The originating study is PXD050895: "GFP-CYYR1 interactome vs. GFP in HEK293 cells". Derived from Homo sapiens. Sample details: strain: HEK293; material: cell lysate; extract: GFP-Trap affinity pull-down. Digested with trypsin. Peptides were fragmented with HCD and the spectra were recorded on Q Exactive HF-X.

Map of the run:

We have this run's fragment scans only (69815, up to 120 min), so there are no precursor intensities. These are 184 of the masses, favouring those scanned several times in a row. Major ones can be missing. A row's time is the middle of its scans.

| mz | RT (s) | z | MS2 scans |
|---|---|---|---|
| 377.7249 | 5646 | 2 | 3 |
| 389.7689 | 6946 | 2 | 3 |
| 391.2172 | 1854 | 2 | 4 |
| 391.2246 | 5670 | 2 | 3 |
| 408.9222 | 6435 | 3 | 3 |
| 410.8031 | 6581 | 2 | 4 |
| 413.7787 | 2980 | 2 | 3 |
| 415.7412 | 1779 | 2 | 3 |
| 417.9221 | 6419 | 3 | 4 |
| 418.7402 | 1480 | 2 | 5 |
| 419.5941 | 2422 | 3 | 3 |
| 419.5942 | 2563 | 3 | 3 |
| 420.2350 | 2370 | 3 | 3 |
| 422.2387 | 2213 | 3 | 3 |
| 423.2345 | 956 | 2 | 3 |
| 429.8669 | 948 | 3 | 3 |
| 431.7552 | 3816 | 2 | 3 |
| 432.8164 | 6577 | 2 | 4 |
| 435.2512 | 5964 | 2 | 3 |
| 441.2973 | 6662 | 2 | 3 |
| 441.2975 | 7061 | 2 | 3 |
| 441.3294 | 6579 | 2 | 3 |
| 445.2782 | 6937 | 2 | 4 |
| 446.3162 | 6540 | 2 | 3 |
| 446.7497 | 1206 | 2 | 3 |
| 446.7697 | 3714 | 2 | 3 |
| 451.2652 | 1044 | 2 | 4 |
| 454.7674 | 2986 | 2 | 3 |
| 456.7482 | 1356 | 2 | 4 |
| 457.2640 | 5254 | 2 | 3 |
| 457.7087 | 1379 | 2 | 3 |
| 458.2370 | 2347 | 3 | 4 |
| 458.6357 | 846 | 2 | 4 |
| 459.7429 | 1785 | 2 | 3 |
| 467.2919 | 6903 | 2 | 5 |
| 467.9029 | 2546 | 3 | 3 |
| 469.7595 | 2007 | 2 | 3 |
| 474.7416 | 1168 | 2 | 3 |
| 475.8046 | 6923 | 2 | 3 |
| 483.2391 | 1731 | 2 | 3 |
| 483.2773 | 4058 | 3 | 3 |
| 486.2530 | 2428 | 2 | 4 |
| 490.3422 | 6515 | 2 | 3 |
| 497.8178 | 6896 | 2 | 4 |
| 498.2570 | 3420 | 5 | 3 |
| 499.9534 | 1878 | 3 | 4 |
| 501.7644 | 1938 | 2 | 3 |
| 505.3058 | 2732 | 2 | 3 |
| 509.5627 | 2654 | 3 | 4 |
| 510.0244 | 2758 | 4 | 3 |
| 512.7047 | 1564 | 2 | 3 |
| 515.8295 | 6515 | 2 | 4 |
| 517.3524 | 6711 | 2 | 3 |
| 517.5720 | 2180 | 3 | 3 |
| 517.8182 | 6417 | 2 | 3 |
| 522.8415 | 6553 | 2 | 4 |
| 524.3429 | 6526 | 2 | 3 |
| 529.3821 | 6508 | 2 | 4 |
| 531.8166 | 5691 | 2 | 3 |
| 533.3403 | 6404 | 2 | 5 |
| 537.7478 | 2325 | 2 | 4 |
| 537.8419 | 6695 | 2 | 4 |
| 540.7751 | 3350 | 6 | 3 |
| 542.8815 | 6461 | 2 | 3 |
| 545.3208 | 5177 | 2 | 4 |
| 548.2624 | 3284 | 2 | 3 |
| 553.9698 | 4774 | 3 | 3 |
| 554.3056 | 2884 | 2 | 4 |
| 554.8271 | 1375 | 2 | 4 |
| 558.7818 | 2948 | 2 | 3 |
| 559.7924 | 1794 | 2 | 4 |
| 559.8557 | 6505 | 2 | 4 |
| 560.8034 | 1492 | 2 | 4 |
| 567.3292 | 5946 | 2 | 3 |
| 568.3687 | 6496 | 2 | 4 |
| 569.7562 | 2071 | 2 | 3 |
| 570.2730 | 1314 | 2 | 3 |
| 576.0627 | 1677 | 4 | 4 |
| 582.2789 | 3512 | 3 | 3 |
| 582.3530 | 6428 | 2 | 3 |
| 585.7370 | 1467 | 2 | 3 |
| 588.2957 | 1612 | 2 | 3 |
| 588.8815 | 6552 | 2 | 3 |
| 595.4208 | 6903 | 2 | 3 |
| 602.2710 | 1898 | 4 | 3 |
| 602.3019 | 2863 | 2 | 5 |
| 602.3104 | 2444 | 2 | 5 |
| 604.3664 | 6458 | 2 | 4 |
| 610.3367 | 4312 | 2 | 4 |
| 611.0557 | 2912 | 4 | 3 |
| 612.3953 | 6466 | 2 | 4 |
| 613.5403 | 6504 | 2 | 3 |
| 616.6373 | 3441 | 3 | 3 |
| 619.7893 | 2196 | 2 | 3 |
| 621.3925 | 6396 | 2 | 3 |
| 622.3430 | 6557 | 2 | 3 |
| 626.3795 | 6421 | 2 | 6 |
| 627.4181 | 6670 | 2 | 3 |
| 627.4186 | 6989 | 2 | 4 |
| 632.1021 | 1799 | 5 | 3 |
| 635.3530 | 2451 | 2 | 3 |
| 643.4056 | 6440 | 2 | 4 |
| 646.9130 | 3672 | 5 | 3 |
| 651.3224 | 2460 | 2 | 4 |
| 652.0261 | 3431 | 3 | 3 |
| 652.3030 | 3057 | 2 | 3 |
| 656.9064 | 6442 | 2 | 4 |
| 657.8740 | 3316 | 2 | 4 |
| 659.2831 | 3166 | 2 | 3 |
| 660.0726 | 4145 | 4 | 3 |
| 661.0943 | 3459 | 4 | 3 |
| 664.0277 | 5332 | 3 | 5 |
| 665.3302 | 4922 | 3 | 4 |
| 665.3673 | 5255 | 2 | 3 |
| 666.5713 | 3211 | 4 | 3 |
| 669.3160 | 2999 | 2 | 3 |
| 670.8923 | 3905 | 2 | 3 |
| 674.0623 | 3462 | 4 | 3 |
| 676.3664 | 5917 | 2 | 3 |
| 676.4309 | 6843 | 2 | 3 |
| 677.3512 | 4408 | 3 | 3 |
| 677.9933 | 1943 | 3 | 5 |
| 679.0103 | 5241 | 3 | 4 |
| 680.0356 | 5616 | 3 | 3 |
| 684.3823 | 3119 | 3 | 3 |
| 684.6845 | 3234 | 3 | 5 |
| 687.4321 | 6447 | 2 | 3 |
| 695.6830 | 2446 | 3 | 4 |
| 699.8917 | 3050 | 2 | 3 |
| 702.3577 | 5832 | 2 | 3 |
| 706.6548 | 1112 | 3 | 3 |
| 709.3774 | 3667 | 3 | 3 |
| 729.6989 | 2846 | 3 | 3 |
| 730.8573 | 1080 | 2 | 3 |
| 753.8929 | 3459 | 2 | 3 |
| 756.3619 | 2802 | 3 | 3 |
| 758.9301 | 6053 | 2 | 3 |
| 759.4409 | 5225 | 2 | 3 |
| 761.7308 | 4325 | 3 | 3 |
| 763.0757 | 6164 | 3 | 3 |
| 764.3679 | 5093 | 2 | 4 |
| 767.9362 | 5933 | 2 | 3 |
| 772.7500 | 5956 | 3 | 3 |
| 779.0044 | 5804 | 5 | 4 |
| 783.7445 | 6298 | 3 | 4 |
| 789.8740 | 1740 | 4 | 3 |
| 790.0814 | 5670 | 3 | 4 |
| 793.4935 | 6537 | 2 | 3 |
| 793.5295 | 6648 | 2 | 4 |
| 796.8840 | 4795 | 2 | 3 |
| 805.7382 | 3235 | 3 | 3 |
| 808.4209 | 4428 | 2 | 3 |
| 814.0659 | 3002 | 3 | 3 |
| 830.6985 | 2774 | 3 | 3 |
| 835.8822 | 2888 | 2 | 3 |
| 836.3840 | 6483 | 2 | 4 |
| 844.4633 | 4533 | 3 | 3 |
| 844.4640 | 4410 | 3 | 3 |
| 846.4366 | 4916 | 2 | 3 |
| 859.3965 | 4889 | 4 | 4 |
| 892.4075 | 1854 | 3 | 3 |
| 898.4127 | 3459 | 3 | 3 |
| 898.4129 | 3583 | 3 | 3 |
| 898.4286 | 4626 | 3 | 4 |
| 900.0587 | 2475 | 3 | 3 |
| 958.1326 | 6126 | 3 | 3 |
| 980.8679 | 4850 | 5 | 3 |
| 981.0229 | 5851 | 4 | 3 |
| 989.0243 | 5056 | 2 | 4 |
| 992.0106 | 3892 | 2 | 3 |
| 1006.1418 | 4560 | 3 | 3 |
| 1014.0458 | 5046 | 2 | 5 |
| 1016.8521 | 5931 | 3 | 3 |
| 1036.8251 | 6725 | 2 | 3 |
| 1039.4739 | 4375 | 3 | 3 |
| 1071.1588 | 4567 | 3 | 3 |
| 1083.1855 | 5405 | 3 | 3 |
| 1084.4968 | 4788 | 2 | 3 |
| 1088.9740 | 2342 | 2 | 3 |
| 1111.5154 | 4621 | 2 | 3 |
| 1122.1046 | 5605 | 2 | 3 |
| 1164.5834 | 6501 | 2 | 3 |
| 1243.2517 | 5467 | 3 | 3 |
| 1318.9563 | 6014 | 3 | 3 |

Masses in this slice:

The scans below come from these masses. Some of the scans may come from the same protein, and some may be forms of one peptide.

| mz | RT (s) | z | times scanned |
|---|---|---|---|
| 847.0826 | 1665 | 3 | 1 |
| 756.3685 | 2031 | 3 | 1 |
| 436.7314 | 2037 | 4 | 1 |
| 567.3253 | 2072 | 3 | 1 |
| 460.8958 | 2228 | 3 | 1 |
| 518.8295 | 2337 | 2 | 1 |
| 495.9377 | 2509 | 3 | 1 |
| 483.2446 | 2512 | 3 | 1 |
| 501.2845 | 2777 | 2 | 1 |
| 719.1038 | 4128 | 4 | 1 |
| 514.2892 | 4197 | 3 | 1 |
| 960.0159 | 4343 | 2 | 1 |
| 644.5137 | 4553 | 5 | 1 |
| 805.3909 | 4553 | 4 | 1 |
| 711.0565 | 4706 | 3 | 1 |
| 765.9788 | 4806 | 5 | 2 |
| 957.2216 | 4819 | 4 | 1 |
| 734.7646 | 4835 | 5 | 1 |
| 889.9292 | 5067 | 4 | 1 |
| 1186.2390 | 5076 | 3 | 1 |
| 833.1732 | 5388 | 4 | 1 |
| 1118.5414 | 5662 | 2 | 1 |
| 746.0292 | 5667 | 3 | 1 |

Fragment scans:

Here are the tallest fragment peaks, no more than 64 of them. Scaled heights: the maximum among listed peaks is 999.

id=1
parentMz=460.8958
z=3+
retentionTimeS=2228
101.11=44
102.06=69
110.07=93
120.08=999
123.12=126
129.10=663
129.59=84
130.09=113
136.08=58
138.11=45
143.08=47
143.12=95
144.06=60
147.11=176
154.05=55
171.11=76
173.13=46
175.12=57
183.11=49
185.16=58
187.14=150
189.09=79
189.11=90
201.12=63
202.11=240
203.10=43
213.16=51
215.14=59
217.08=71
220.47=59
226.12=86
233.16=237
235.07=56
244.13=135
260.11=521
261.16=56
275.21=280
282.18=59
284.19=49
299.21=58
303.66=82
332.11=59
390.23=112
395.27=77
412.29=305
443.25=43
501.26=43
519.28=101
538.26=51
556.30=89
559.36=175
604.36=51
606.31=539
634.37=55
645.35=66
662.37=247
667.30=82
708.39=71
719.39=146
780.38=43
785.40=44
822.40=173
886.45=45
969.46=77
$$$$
Proposed sequence: FISM[Oxidation]TSAAPHFR
Probability: 90%
Source protein: EEF1A lysine methyltransferase 4 (EEF1AKMT4, P0DPD7)
Annotation: F immonium (120.08) | a2 (233.16) | H immonium (110.07) | y4 (556.30) | y1 (175.12) | b2 (261.16) | y8 (886.45) | y7 (785.40)
Probably co-isolated: KAVLFCLSEDKK/3 at m/z 460.92, with y1 (147.11) | y2 (275.21) | b3 (299.21) | y3 (390.23) | b4 (412.29) | y4 (519.28) | b5 (559.36) | y5 (606.31) | b6 (662.37) | y6 (719.39) | y7 (822.40) | y8 (969.46)

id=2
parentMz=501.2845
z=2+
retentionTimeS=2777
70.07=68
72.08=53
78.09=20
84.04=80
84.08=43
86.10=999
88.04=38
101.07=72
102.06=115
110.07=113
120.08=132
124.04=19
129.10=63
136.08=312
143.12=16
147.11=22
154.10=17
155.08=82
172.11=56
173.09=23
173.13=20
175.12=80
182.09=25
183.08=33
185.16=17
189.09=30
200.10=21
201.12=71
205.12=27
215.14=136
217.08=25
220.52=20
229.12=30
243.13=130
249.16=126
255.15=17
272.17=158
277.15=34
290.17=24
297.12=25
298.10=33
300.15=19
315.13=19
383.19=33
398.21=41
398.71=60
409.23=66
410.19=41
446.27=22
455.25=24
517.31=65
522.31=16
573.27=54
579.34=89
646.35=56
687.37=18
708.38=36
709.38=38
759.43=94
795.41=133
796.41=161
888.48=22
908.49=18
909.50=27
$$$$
Proposed sequence: LELEAAVTR
Probability: 99%
Source protein: HAUS augmin-like complex subunit 5 (HAUS5, O94927)
Annotation: L/I immonium (86.10) | a2 (215.14) | b2 (243.13) | E immonium (102.06) | y7 (759.43) | E-H2O immonium (84.04) | y1 (175.12) | y5 (517.31) | y6 (646.35) | V immonium (72.08) | y4 (446.27) | y8 (888.48)
Probably co-isolated: QADLYISEGLHPR/3 at m/z 500.26, with b2 (200.10) | y2 (272.17) | b3 (315.13) | y3 (409.23) | y4 (522.31) | y5 (579.34) | y6 (708.38) | y7 (795.41) | y8 (908.49)

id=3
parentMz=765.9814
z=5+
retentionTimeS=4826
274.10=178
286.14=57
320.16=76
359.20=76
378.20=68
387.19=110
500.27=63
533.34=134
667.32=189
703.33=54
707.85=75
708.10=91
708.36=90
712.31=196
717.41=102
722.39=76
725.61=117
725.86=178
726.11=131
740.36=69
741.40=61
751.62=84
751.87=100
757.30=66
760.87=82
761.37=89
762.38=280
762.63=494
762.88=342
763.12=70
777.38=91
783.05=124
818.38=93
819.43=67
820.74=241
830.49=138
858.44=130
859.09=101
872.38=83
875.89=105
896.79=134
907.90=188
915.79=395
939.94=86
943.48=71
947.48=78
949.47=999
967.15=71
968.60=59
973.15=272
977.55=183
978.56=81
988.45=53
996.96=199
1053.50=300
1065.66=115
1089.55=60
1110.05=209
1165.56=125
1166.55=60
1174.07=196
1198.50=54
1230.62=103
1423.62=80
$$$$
Proposed sequence: LRYVANLFPYKGYIWNYGAIPQTWEDPGHNDK
Probability: 60%
Source protein: Inorganic pyrophosphatase (PPA1, Q15181), if the peptide is right
Annotation: prec-H2O 5+ (762.38) | y12 2+ (712.31) | y6 (667.32) | b8 (977.55) | b7 (830.49) | b6 (717.41) | y12 (1423.62) | y10 (1198.50)

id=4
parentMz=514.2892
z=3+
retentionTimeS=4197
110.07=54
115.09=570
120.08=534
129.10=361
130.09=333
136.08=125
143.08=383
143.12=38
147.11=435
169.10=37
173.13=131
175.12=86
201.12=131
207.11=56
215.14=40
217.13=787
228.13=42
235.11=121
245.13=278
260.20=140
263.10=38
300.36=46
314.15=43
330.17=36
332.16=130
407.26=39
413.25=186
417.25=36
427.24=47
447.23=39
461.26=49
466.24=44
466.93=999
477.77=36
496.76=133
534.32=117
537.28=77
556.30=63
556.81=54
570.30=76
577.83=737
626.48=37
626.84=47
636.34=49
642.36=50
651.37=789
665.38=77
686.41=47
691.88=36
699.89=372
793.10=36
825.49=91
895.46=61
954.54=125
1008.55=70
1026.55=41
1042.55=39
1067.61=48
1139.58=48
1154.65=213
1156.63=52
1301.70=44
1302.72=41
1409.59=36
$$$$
Proposed sequence: AAPFSLEYRVFLK
Probability: 99%
Source protein: Inorganic pyrophosphatase (PPA1, Q15181)
Annotation: y11 3+ (466.93) | y10 2+ (651.37) | int(PF-CO) (217.13) | y9 2+ (577.83) | a2 (115.09) | F immonium (120.08) | y1 (147.11) | b2 (143.08) | y11 2+ (699.89) | y1-H2O (129.10) | y1-NH3 (130.09) | int(PF) (245.13) | y9 (1154.65) | y6 2+ (413.25) | y2 (260.20) | int(SL-CO) (173.13) | int(SL) (201.12) | int(PFS) (332.16) | Y immonium (136.08) | y7 (954.54) | int(FS) (235.11) | y8 2+ (534.32) | y6 (825.49) | int(FS-CO) (207.11) | y10-H2O 2+ (642.36) | y8 (1067.61) | int(PFS-H2O) (314.15) | y3 (407.26) | int(AP) (169.10) | y7 2+ (477.77)

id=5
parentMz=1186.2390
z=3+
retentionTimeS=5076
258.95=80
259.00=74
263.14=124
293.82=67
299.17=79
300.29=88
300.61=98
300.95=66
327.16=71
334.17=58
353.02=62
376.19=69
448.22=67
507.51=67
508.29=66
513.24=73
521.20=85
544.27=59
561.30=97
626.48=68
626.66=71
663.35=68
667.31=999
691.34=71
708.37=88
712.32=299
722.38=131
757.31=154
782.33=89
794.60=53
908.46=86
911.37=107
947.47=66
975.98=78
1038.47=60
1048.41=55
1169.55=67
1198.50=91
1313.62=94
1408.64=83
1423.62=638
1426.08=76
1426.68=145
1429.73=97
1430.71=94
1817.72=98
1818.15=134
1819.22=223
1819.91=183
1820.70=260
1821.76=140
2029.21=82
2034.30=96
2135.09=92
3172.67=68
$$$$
Proposed sequence: YVANLFPYKGYIWNYGAIPQTWEDPGHNDK
Probability: 90%
Source protein: Inorganic pyrophosphatase (PPA1, Q15181)
Annotation: y6 (667.31) | y12 (1423.62) | y12 2+ (712.32) | int(PQTWED) (757.31) | int(PYKGYI) (722.38) | b2 (263.14) | y8 (911.37) | b5 (561.30) | b12 (1429.73) | y10 (1198.50) | y7 (782.33) | b6 (708.37) | int(PGHND) (521.20) | int(ANL) (299.17) | y4 (513.24) | int(PQT) (327.16) | b6-NH3 (691.34) | y3 (376.19) | b4 (448.22) | b5-NH3 (544.27) | b3 (334.17)

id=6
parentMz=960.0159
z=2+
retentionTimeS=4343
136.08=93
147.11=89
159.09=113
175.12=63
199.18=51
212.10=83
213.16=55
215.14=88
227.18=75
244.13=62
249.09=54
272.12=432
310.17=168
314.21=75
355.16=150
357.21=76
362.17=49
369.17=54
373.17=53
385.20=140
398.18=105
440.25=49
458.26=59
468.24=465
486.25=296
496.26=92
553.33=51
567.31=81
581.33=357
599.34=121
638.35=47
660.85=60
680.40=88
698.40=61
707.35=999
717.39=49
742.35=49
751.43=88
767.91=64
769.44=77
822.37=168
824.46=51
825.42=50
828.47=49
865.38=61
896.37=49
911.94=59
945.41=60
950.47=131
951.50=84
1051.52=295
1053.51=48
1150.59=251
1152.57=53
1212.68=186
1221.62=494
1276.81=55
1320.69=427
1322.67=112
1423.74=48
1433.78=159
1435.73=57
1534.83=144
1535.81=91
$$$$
Proposed sequence: GDVLTIVAVTKDPNWYK
Probability: 99%
Source protein: Tyrosine-protein kinase CSK (CSK, P41240)
Annotation: y5 (707.35) | y10 (1221.62) | b5-H2O (468.24) | b3 (272.12) | y11 (1320.69) | b6-H2O (581.33) | b5 (486.25) | y8 (1051.52) | y9 (1150.59) | b12 (1212.68) | y2 (310.17) | y6 (822.37) | y12 (1433.78) | y13 (1534.83) | b4 (385.20) | y7 (950.47) | b6 (599.34) | W immonium (159.09) | int(PNW) (398.18) | Y immonium (136.08) | y3 (496.26) | y1 (147.11) | b8-H2O (751.43) | int(LT) (215.14) | b7-H2O (680.40) | prec-NH3 2+ (951.50) | int(PN) (212.10) | b8 (769.44) | a4 (357.21) | int(VLT) (314.21) | y13 2+ (767.91) | a3 (244.13) | b7 (698.40) | y11 2+ (660.85) | a5 (458.26) | int(VL) (213.16) | y14 2+ (824.46) | y12 2+ (717.39)

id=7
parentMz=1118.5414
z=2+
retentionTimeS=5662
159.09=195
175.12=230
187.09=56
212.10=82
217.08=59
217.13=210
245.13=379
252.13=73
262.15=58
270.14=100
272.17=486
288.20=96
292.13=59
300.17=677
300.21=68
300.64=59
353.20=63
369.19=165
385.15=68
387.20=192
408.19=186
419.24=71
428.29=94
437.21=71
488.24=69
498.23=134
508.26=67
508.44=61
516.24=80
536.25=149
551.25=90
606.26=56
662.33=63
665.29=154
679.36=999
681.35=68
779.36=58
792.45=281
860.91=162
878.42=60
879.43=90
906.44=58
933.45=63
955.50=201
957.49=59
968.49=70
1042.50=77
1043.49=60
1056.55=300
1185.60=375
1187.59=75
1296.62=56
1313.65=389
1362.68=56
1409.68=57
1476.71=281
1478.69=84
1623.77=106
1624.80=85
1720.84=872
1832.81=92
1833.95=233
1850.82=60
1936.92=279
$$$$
Proposed sequence: IWSEPFYQETYLPYMIR
Probability: 99%
Source protein: DNA-dependent protein kinase catalytic subunit (PRKDC, P78527)
Annotation: y5 (679.36) | y13 (1720.84) | b2 (300.17) | a2 (272.17) | y10 (1313.65) | int(PF) (245.13) | y9 (1185.60) | y8 (1056.55) | y11 (1476.71) | y6 (792.45) | y15 (1936.92) | y1 (175.12) | int(PF-CO) (217.13) | y7 (955.50) | W immonium (159.09) | b3 (387.20) | int(PFY) (408.19) | b3-H2O (369.19) | y13 2+ (860.91) | int(PFYQE) (665.29) | b4-H2O (498.23) | y12 (1623.77) | y2 (288.20) | b4 (516.24) | y3 (419.24) | y5-NH3 (662.33) | int(SE) (217.08) | int(YQ) (292.13) | y10-NH3 (1296.62)

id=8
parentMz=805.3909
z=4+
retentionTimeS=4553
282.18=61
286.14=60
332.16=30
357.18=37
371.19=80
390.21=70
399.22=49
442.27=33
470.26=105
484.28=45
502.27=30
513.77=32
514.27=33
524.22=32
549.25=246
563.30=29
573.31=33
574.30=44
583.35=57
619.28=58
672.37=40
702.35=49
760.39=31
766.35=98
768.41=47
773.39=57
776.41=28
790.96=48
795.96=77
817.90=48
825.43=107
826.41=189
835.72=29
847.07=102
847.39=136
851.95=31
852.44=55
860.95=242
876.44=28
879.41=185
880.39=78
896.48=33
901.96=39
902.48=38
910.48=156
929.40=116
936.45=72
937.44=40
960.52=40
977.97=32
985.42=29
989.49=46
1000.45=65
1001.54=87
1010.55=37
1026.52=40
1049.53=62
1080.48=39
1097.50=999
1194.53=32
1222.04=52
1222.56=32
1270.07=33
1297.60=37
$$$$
Proposed sequence: AIVDALPPPCESACTVPTDVDKWFHHQKN
Probability: 60%
Source protein: Inorganic pyrophosphatase (PPA1, Q15181), if the peptide is right
Annotation: y13 2+ (826.41) | y23 3+ (879.41) | b5 (470.26) | y22 3+ (847.07) | b6 (583.35) | b4 (399.22) | y13-NH3 2+ (817.90) | a5 (442.27) | y22 2+ (1270.07) | y16 2+ (977.97) | y9-NH3 (1222.56)
Probably co-isolated: MKEIAEAYLGKTVTNAVVTVPAYFNDSQR/4 at m/z 804.67, with y3 (390.21) | b4 (502.27) | b5 (573.31) | y5 (619.28) | b6 (702.35) | y6 (766.35) | b7 (773.39) | b8 (936.45) | y8 (1000.45) | b9 (1049.53) | y9 (1097.50)

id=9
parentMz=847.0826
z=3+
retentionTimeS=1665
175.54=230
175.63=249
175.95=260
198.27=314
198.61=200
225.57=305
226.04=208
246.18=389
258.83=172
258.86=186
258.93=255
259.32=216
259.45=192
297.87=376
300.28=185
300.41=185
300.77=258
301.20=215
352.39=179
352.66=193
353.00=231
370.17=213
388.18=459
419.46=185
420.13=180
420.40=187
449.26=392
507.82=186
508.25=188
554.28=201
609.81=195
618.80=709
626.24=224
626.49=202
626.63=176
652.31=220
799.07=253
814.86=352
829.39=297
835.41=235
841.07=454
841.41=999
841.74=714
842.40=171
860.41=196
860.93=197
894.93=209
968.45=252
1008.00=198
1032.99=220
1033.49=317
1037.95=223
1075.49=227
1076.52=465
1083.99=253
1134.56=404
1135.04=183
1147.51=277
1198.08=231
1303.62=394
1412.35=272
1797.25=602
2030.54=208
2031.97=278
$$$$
Proposed sequence: GSKDHNIRAQEPESGLSEETQVK
Probability: 90%
Source protein: DNA-dependent protein kinase catalytic subunit (PRKDC, P78527)
Annotation: prec-NH3 3+ (841.41) | b11 2+ (618.80) | y19 2+ (1076.52) | b4 (388.18) | prec-H2O 3+ (841.07) | y12 (1303.62) | y2 (246.18) | b19 2+ 13C (1033.49) | b21 2+ (1147.51) | b18 2+ (968.45) | y21 2+ (1198.08) | b19 2+ (1032.99) | y12 2+ (652.31) | b4-H2O (370.17) | b17-H2O 2+ (894.93) | b10 2+ (554.28) | y18 2+ (1008.00) | b16 2+ (860.41) | b11-H2O 2+ (609.81)

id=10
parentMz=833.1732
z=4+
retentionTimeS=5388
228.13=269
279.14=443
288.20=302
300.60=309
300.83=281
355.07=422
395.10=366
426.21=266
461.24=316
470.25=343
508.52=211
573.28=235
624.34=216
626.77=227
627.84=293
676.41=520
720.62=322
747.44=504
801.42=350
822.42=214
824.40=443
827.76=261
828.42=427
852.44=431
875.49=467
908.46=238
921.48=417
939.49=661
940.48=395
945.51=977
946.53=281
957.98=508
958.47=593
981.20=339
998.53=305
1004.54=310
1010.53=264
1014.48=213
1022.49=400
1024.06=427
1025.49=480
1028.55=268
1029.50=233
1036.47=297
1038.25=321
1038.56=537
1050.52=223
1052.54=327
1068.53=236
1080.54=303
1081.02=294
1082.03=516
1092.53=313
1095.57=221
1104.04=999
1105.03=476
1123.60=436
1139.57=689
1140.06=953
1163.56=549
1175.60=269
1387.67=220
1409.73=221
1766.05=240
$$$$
Proposed sequence: ALRDPALDSLAYEYEREGLYEQAFQLLR
Probability: 90%
Source protein: Tumor necrosis factor receptor type 1-associated DEATH domain protein (TRADD, Q15628)
Annotation: y17 2+ (1104.04) | y18 2+ (1139.57) | b9 (939.49) | b20 2+ (1163.56) | y5 (676.41) | b19 2+ (1082.03) | y15 2+ (957.98) | y6 (747.44) | b18 2+ (1025.49) | y7 (875.49) | b11 (1123.60) | b8 (852.44) | b9-H2O (921.48) | y16 2+ (1022.49) | b9 2+ (470.25) | b27 3+ (1052.54) | b9-H2O 2+ (461.24) | y8 (1004.54) | y2 (288.20) | b6 (624.34)

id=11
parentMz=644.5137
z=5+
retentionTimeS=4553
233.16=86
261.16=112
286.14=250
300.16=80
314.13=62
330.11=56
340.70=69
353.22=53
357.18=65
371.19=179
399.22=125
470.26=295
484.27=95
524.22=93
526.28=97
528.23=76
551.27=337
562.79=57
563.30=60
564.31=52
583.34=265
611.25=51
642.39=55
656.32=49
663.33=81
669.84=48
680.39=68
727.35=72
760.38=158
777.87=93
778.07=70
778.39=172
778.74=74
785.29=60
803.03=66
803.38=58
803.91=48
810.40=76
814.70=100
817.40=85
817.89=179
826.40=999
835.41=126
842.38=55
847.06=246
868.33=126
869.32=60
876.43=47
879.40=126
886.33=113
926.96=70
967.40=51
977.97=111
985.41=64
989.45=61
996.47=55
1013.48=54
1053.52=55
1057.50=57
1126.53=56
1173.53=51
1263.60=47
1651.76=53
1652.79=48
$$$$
Proposed sequence: AIVDALPPPCESACTVPTDVDKWFHHQKN
Probability: 99%
Source protein: Inorganic pyrophosphatase (PPA1, Q15181)
Annotation: y13 2+ (826.40) | y13 3+ (551.27) | b5 (470.26) | b6 (583.34) | int(VDA) (286.14) | y22 3+ (847.06) | y13-NH3 2+ (817.89) | y23 3+ (879.40) | b4 (399.22) | y2 (261.16) | y16 2+ (977.97) | y21 3+ (814.70) | y4 (526.28) | int(PPPCE) (524.22) | y12 2+ (777.87) | y13-H2O 2+ (817.40) | y5 (663.33) | int(DAL) (300.16) | int(PTDVD) (528.23) | y6 (810.40) | y11 2+ (727.35) | b7 (680.39) | int(PTD) (314.13) | y8 2+ (562.79) | int(PCE) (330.11) | y7 (996.47) | y17 2+ (1013.48) | int(PPPCES) (611.25) | int(PTDVDK) (656.32) | y10 2+ (669.84)

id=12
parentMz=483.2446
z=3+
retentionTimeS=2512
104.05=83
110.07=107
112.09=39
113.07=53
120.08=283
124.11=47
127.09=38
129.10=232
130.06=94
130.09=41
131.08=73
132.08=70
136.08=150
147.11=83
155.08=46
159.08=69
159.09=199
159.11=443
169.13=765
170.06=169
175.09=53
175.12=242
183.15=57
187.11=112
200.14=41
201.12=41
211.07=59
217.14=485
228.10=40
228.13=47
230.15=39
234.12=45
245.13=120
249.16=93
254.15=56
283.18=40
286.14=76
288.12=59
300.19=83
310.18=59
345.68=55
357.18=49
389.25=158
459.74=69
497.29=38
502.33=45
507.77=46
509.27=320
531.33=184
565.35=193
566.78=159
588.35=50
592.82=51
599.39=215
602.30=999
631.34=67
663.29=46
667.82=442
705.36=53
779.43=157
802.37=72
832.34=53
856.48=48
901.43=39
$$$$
Proposed sequence: LMADVVEEETRR
Probability: 99%
Source protein: mRNA-decapping enzyme 1A (DCP1A, Q9NPI6)
Annotation: y10 2+ (602.30) | a2 (217.14) | y11 2+ (667.82) | y8 2+ (509.27) | y1 (175.12) | y9 2+ (566.78) | b2 (245.13) | M immonium (104.05) | int(ADV) (286.14) | y6-NH3 (802.37) | y7 2+ (459.74) | y5 2+ (345.68) | R-NH3 immonium (112.09) | y7-NH3 (901.43)

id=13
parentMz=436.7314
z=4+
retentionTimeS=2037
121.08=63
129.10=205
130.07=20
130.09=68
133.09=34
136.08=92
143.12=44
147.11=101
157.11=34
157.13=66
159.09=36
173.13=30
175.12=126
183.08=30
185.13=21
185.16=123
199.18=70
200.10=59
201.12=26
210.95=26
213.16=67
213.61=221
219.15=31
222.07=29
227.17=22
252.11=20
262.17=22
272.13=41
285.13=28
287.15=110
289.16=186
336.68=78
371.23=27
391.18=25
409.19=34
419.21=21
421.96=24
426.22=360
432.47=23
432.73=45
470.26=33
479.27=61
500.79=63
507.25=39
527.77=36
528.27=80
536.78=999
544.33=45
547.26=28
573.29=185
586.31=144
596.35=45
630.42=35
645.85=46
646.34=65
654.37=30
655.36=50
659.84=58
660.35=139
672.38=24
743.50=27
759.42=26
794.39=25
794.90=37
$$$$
Proposed sequence: RPLRAFESDVFHNR
Probability: 99%
Source protein: TRAF-type zinc finger domain-containing protein 1 (TRAFD1, O14545)
Annotation: b9 2+ (536.78) | y3 (426.22) | y3 2+ (213.61) | y2 (289.16) | y4 (573.29) | b10 2+ (586.31) | y1 (175.12) | y4 2+ (287.15) | b9-NH3 2+ (528.27) | y5 2+ (336.68) | b8 2+ (479.27) | b11 2+ (659.84) | prec-NH3 4+ 13C (432.73) | y2-NH3 (272.13) | b9-H2O 2+ (527.77) | y3-NH3 (409.19) | y1-H2O (157.11) | b8-H2O 2+ (470.26) | int(FH) (285.13) | b6 2+ (371.23) | prec-NH3 4+ (432.47) | b4 2+ (262.17) | int(HN) (252.11)

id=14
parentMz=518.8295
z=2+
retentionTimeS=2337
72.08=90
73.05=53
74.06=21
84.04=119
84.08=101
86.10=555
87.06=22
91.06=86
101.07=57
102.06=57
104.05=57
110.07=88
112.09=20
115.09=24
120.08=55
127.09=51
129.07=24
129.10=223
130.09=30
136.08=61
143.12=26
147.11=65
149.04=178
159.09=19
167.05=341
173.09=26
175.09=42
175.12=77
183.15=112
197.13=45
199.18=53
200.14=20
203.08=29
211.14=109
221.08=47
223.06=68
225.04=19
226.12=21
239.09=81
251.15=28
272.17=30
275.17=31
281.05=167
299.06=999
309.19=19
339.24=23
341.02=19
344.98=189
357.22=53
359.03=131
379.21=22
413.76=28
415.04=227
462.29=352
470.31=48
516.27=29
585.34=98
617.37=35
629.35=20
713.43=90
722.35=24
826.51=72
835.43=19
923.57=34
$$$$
Proposed sequence: IPLKDVVPR
Probability: 99%
Source protein: Tyrosine-protein kinase CSK (CSK, P41240)
Annotation: L/I immonium (86.10) | y8 2+ (462.29) | a2 (183.15) | b2 (211.14) | K-NH3 immonium (84.08) | y5 (585.34) | V immonium (72.08) | y6 (713.43) | y1 (175.12) | y7 (826.51) | y6 2+ (357.22) | y4 (470.31) | y8 (923.57) | b5-H2O 2+ (275.17) | y2 (272.17) | y7 2+ (413.76) | int(PLK) (339.24) | R-NH3 immonium (112.09)

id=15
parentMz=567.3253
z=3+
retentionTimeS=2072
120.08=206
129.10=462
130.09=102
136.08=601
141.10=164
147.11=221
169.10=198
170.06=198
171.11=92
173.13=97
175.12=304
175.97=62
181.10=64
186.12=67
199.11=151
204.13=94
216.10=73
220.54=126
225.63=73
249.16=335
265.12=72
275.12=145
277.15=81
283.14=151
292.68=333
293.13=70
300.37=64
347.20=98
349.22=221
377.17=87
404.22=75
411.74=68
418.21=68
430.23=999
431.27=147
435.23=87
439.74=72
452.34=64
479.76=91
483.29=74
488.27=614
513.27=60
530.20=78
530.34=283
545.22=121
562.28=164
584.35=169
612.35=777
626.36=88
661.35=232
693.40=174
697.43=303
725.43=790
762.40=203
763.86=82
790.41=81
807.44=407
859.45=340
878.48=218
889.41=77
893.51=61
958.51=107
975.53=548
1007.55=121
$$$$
Proposed sequence: VGREGIIPANYVQKR
Probability: 99%
Source protein: Tyrosine-protein kinase CSK (CSK, P41240)
Annotation: b7 (725.43) | b6 (612.35) | y8 2+ (488.27) | Y immonium (136.08) | y8 (975.53) | a2 (129.10) | y6 (807.44) | y1 (175.12) | a7 (697.43) | y4 (530.34) | y7 (878.48) | int(PA) (169.10) | y5 (693.40) | a6 (584.35) | int(PA-CO) (141.10) | int(PAN) (283.14) | y3 (431.27) | b10 (1007.55) | y8-NH3 (958.51) | y5 2+ (347.20) | int(GI) (171.11) | y8-NH3 2+ (479.76) | y6-NH3 (790.41) | y6 2+ (404.22) | y7 2+ (439.74) | b8 2+ (411.74) | b9 (893.51)

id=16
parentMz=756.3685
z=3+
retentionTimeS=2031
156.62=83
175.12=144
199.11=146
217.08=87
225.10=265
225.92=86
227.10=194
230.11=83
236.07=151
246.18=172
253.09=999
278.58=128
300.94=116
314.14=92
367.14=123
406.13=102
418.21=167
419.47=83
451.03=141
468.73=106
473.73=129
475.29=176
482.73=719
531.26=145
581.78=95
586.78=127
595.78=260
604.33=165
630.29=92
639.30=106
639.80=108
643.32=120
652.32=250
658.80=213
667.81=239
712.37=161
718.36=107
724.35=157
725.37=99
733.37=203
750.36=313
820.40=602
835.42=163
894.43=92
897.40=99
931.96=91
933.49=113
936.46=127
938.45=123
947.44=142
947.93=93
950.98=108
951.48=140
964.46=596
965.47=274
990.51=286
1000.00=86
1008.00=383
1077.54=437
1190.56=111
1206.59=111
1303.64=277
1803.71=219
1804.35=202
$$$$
Compared with scan 9, the neutral mass is about 272.14 Da lighter. The peaks in common include scan 9's y2, y12, y12 2+ and y18 2+. Moved by the same mass, divided by the ion's charge: that scan's b10 2+ to 418.21 (b7 2+ here), b11 2+ to 482.73 (b8 2+ here), b16 2+ to 724.35 (b13 2+ here).
Proposed sequence: DHNIRAQEPESGLSEETQVK
Probability: 99%
Source protein: DNA-dependent protein kinase catalytic subunit (PRKDC, P78527)
Annotation: b2 (253.09) | b8 2+ (482.73) | y7 (820.40) | b8 (964.46) | y10 (1077.54) | y18 2+ (1008.00) | prec-H2O 3+ (750.36) | y9 (990.51) | y12 (1303.64) | a2 (225.10) | b10 2+ (595.78) | y12 2+ (652.32) | b12 2+ (667.81) | b12-H2O 2+ (658.80) | y6 (733.37) | int(EP) (227.10) | y4 (475.29) | y2 (246.18) | b7 2+ (418.21) | y5 (604.33) | b7 (835.42) | b13 2+ (724.35) | int(EP-CO) (199.11) | b9 2+ (531.26) | b17 2+ (947.44) | y17 2+ 13C (951.48) | b8-H2O 2+ (473.73) | b10-H2O 2+ (586.78) | a8 (936.46) | b3 (367.14) | y12-H2O 2+ (643.32) | y8 (933.49) | y11 (1206.59) | b10 (1190.56) | y17 2+ (950.98) | b11 2+ 13C (639.80) | b11 2+ (639.30) | int(PES) (314.14) | y16 2+ (894.43) | b11-H2O 2+ (630.29) | int(ES) (217.08) | int(TQ) (230.11)

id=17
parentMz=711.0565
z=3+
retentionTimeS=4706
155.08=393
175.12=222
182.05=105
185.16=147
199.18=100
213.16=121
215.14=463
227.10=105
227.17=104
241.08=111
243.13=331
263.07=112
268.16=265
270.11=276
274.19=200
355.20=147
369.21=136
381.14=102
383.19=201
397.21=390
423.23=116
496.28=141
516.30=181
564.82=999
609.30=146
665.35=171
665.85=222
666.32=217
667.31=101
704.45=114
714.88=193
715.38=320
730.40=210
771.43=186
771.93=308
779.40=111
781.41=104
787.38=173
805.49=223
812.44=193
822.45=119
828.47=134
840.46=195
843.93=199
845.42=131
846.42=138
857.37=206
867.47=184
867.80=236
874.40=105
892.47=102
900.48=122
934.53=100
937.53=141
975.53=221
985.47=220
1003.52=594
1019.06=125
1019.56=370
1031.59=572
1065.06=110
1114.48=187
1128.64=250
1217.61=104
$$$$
Proposed sequence: EQAERLLYPPETGLFLVR
Probability: 99%
Source protein: Tyrosine-protein kinase CSK (CSK, P41240)
Annotation: y10 2+ (564.82) | b8 (1003.52) | y9 (1031.59) | y10 (1128.64) | y7 (805.49) | y1 (175.12) | a8 (975.53) | y2 (274.19) | b7 (840.46) | y9 2+ (516.30) | y16 2+ (937.53) | b7-H2O (822.45) | y6 (704.45) | b2-NH3 (241.08) | y8 (934.53)

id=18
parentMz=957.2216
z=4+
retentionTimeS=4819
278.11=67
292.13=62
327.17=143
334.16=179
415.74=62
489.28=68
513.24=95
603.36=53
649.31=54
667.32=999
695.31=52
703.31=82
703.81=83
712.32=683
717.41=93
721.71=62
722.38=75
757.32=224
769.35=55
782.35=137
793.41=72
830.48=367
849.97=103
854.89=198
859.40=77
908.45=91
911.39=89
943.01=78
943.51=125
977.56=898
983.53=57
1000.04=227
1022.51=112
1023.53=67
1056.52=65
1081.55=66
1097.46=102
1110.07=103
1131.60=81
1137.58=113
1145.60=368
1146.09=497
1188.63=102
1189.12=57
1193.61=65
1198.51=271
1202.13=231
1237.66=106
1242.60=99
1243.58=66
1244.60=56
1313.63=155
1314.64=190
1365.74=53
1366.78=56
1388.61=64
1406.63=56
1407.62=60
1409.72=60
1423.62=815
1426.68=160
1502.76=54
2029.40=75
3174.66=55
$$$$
Against scan 5, the neutral mass is about 269.16 Da heavier. Recurring here: that scan's y4, y6, y7, y8, y10, y12 and y12 2+.
Proposed sequence: LRYVANLFPYKGYIWNYGAIPQTWEDPGHNDK
Probability: 99%
Source protein: Inorganic pyrophosphatase (PPA1, Q15181)
Annotation: y6 (667.32) | b8 (977.56) | y12 (1423.62) | y12 2+ (712.32) | b19 2+ (1145.60) | b7 (830.48) | y10 (1198.51) | b20 2+ (1202.13) | b16 2+ (1000.04) | int(PQTWED) (757.32) | y6 2+ (334.16) | int(PQT) (327.17) | y7 (782.35) | b15 2+ 13C (943.51) | b10 (1237.66) | b14 2+ (849.97) | b18 2+ (1110.07) | y9 (1097.46) | y4 (513.24) | b6 (717.41) | y8 (911.39) | y12-NH3 2+ (703.81) | y12-H2O 2+ (703.31) | b15 2+ (943.01) | int(PYKGYI) (722.38) | b8 2+ (489.28) | int(NY) (278.11) | b17 2+ (1081.55) | b20-NH3 2+ (1193.61) | b7 2+ (415.74) | int(YGA) (292.13) | y6-H2O (649.31) | b5 (603.36) | b11 (1365.74)

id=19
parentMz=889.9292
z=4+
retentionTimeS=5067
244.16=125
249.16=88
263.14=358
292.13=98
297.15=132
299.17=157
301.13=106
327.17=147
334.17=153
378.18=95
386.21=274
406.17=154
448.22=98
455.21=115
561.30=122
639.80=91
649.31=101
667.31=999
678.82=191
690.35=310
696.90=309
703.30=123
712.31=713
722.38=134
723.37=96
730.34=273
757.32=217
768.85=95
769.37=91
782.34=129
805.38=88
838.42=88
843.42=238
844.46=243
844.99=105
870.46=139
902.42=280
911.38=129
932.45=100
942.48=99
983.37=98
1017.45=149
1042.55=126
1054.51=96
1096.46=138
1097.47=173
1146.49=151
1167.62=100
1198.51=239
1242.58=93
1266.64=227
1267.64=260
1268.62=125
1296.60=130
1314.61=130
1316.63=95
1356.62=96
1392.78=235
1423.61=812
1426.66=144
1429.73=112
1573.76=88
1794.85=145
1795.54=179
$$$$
Same neutral mass as scan 5, at another charge and at about the same time. Recurring here: that scan's b5, b12, y6, y7, y8, y10, y12 and y12 2+.
Proposed sequence: YVANLFPYKGYIWNYGAIPQTWEDPGHNDK
Probability: 90%
Source protein: Inorganic pyrophosphatase (PPA1, Q15181)
Annotation: y6 (667.31) | y12 (1423.61) | y12 2+ (712.31) | b2 (263.14) | b6-H2O (690.35) | y10 (1198.51) | y9 (1097.47) | int(ANL) (299.17) | int(NYGA) (406.17) | y6 2+ (334.17) | int(PQT) (327.17) | int(PYKGYI) (722.38) | y8 (911.38) | y7 (782.34) | y12-H2O 2+ (703.30) | b5 (561.30) | b12 (1429.73) | y6-H2O (649.31) | int(YGA) (292.13) | b4 (448.22) | y13 2+ (768.85)

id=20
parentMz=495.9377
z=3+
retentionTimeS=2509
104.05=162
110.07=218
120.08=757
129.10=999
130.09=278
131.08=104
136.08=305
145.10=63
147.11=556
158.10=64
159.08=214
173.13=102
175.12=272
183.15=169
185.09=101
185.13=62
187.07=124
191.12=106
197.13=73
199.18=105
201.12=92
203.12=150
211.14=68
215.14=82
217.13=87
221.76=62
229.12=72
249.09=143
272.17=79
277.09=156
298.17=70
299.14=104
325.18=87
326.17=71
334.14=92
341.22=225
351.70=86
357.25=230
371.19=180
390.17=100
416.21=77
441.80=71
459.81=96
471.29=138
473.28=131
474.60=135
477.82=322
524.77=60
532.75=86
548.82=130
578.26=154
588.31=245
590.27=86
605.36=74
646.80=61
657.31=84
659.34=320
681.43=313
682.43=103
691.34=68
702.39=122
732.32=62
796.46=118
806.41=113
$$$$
Proposed sequence: M[Oxidation]EIATKDPLNPIK
Probability: 99%
Source protein: Inorganic pyrophosphatase (PPA1, Q15181)
Annotation: y1-H2O (129.10) | y1 (147.11) | y6 (681.43) | y1-NH3 (130.09) | y3 (357.25) | y6 2+ (341.22) | M immonium (104.05) | b2 (277.09) | a2 (249.09) | y4 (471.29) | prec-CH4SO 3+ (474.60) | y10 2+ (548.82) | y7 (796.46) | b3 (390.17) | int(PLN) (325.18) | int(ATKD) (416.21) | y11 2+ (605.36) | b3-CH4SO (326.17)
Probably co-isolated: DAFADAVQR/2 at m/z 496.74, with y1 (175.12) | b2 (187.07) | b3 (334.14) | y4 (473.28) | y5 (588.31) | y6 (659.34) | y7 (806.41)

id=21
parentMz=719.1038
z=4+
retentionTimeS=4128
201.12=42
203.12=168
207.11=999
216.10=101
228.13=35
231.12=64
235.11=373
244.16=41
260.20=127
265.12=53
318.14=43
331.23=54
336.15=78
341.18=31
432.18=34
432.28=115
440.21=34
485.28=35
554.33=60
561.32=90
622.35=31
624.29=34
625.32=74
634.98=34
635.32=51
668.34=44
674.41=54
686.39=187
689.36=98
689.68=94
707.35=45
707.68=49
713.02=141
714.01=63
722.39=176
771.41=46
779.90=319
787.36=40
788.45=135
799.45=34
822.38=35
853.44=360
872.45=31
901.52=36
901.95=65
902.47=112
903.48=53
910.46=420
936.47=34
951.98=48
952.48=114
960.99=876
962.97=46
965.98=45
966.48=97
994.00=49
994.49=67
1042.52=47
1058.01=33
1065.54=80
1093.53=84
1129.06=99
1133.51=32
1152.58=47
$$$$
Proposed sequence: VMEGTVAAQDEFYRSGWALNMKELK
Probability: 90%
Source protein: Tyrosine-protein kinase CSK (CSK, P41240)
Annotation: a2 (203.12) | y2 (260.20) | y19 2+ (1129.06) | y18 2+ (1093.53) | b2 (231.12) | y16 2+ (994.00) | y15 2+ (936.47) | y17 2+ (1058.01)
Probably co-isolated: AYTNFDAERDALNIETAIK/3 at m/z 719.03, with b2 (235.11) | y3 (331.23) | b3 (336.15) | y4 (432.28) | y5 (561.32) | y6 (674.41) | y7 (788.45)

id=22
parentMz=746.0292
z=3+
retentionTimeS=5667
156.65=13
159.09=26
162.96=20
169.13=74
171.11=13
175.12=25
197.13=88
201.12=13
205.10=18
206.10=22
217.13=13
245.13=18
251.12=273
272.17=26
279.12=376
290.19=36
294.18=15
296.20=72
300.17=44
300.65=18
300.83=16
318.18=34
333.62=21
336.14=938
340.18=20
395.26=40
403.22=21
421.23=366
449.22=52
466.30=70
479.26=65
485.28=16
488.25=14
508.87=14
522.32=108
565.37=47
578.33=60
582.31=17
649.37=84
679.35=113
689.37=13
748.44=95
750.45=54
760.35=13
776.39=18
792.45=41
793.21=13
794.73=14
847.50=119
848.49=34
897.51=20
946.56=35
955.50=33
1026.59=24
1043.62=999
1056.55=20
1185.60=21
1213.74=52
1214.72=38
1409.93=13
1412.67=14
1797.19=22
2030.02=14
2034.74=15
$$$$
The same neutral mass as scan 7, at another charge and at about the same time. Shared peaks include that scan's b2, y1, y5, y6, y7, y8 and y9.
Proposed sequence: IWSEPFYQETYLPYMIR
Probability: 90%
Source protein: DNA-dependent protein kinase catalytic subunit (PRKDC, P78527)
Annotation: y5 (679.35) | b2 (300.17) | y6 (792.45) | y7 (955.50) | W immonium (159.09) | a2 (272.17) | y1 (175.12) | y9 (1185.60) | y5 2+ (340.18) | y8 (1056.55) | y4 (582.31) | b6 (760.35)
Probably co-isolated: MFGIPVVVAVNAFK/2 at m/z 746.42, with b2 (279.12) | y2 (294.18) | b3 (336.14) | b4 (449.22) | y4 (479.26) | y5 (578.33) | y6 (649.37) | y7 (748.44) | y8 (847.50) | y9 (946.56) | y10 (1043.62)

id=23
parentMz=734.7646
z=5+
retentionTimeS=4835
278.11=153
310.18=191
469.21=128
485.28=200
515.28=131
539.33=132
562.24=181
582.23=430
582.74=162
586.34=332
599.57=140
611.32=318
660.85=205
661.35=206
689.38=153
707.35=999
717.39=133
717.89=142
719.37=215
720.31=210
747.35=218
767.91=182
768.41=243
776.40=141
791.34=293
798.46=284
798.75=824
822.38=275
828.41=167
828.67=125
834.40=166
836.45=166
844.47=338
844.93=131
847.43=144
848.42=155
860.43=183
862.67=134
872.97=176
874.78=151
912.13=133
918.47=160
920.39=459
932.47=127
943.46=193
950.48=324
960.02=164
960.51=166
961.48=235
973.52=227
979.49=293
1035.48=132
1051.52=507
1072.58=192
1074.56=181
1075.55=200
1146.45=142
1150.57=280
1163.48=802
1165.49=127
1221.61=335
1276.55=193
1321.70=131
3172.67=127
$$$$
Compared with scan 6, this peptide measures about 1750.77 Da heavier. The peaks in common include that scan's y6, y7, y8, y9, y10, y11 2+, y12 2+ and y13 2+.
Proposed sequence: YNFHGTAEQDLPFCKGDVLTIVAVTKDPNWYK
Probability: 99%
Source protein: Tyrosine-protein kinase CSK (CSK, P41240)
Annotation: y5 (707.35) | y21 3+ (798.75) | b10 (1163.48) | y8 (1051.52) | b8 (920.39) | b10 2+ (582.23) | y10 (1221.61) | y7 (950.48) | y10 2+ (611.32) | b7 (791.34) | y9 (1150.57) | y6 (822.38) | y13 2+ 13C (768.41) | b6 (720.31) | y11 2+ 13C (661.35) | y11 2+ (660.85) | y19 2+ (1075.55) | b11 (1276.55) | y2 (310.18) | y13 2+ (767.91) | b4 (562.24) | y22 3+ (836.45) | y25 3+ (960.51) | y17 2+ (960.02) | b2 (278.11) | y23 3+ (874.78) | y12 2+ 13C (717.89) | b10-NH3 (1146.45) | y12 2+ (717.39) | y7-H2O (932.47)

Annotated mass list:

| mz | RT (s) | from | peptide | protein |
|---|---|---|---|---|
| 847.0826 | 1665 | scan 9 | GSKDHNIRAQEPESGLSEETQVK | PRKDC |
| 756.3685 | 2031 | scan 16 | DHNIRAQEPESGLSEETQVK | PRKDC |
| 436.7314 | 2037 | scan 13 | RPLRAFESDVFHNR | TRAFD1 |
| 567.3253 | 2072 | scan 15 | VGREGIIPANYVQKR | CSK |
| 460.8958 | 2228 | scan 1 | FISM[Oxidation]TSAAPHFR | EEF1AKMT4 |
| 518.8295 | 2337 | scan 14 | IPLKDVVPR | CSK |
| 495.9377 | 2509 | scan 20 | M[Oxidation]EIATKDPLNPIK | PPA1 |
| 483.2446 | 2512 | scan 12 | LMADVVEEETRR | DCP1A |
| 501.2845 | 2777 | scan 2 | LELEAAVTR | HAUS5 |
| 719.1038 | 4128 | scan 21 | VMEGTVAAQDEFYRSGWALNMKELK | CSK |
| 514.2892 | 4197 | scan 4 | AAPFSLEYRVFLK | PPA1 |
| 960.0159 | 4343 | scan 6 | GDVLTIVAVTKDPNWYK | CSK |
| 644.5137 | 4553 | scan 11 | AIVDALPPPCESACTVPTDVDKWFHHQKN | PPA1 |
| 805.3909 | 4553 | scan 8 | AIVDALPPPCESACTVPTDVDKWFHHQKN (uncertain) | PPA1, if the peptide is right |
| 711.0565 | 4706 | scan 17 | EQAERLLYPPETGLFLVR | CSK |
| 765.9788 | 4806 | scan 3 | LRYVANLFPYKGYIWNYGAIPQTWEDPGHNDK (uncertain) | PPA1, if the peptide is right |
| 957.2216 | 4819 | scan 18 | LRYVANLFPYKGYIWNYGAIPQTWEDPGHNDK | PPA1 |
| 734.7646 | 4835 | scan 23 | YNFHGTAEQDLPFCKGDVLTIVAVTKDPNWYK | CSK |
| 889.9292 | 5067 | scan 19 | YVANLFPYKGYIWNYGAIPQTWEDPGHNDK | PPA1 |
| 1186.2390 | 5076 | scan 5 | YVANLFPYKGYIWNYGAIPQTWEDPGHNDK | PPA1 |
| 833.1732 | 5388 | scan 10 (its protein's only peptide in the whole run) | ALRDPALDSLAYEYEREGLYEQAFQLLR | TRADD (rests on one peptide) |
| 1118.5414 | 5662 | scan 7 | IWSEPFYQETYLPYMIR | PRKDC |
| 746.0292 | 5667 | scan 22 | IWSEPFYQETYLPYMIR | PRKDC |

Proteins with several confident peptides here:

- Scans 4, 5, 11, 18, 19 and 20: 5 peptides of Inorganic pyrophosphatase (PPA1, Q15181). These scans cover residues 10-22, 58-70, 78-109 and 261-289 of its 289 residues. Scans 3 and 8 may belong here too.
- Scans 6, 14, 15, 17, 21 and 23: 6 peptides of Tyrosine-protein kinase CSK (CSK, P41240). These scans cover residues 18-49, 54-68, 90-107, 172-196 and 390-398 of its 450 residues.
- Scans 7, 9, 16 and 22: 3 peptides of DNA-dependent protein kinase catalytic subunit (PRKDC, P78527). These scans cover residues 3030-3046 and 4083-4105 of its 4128 residues.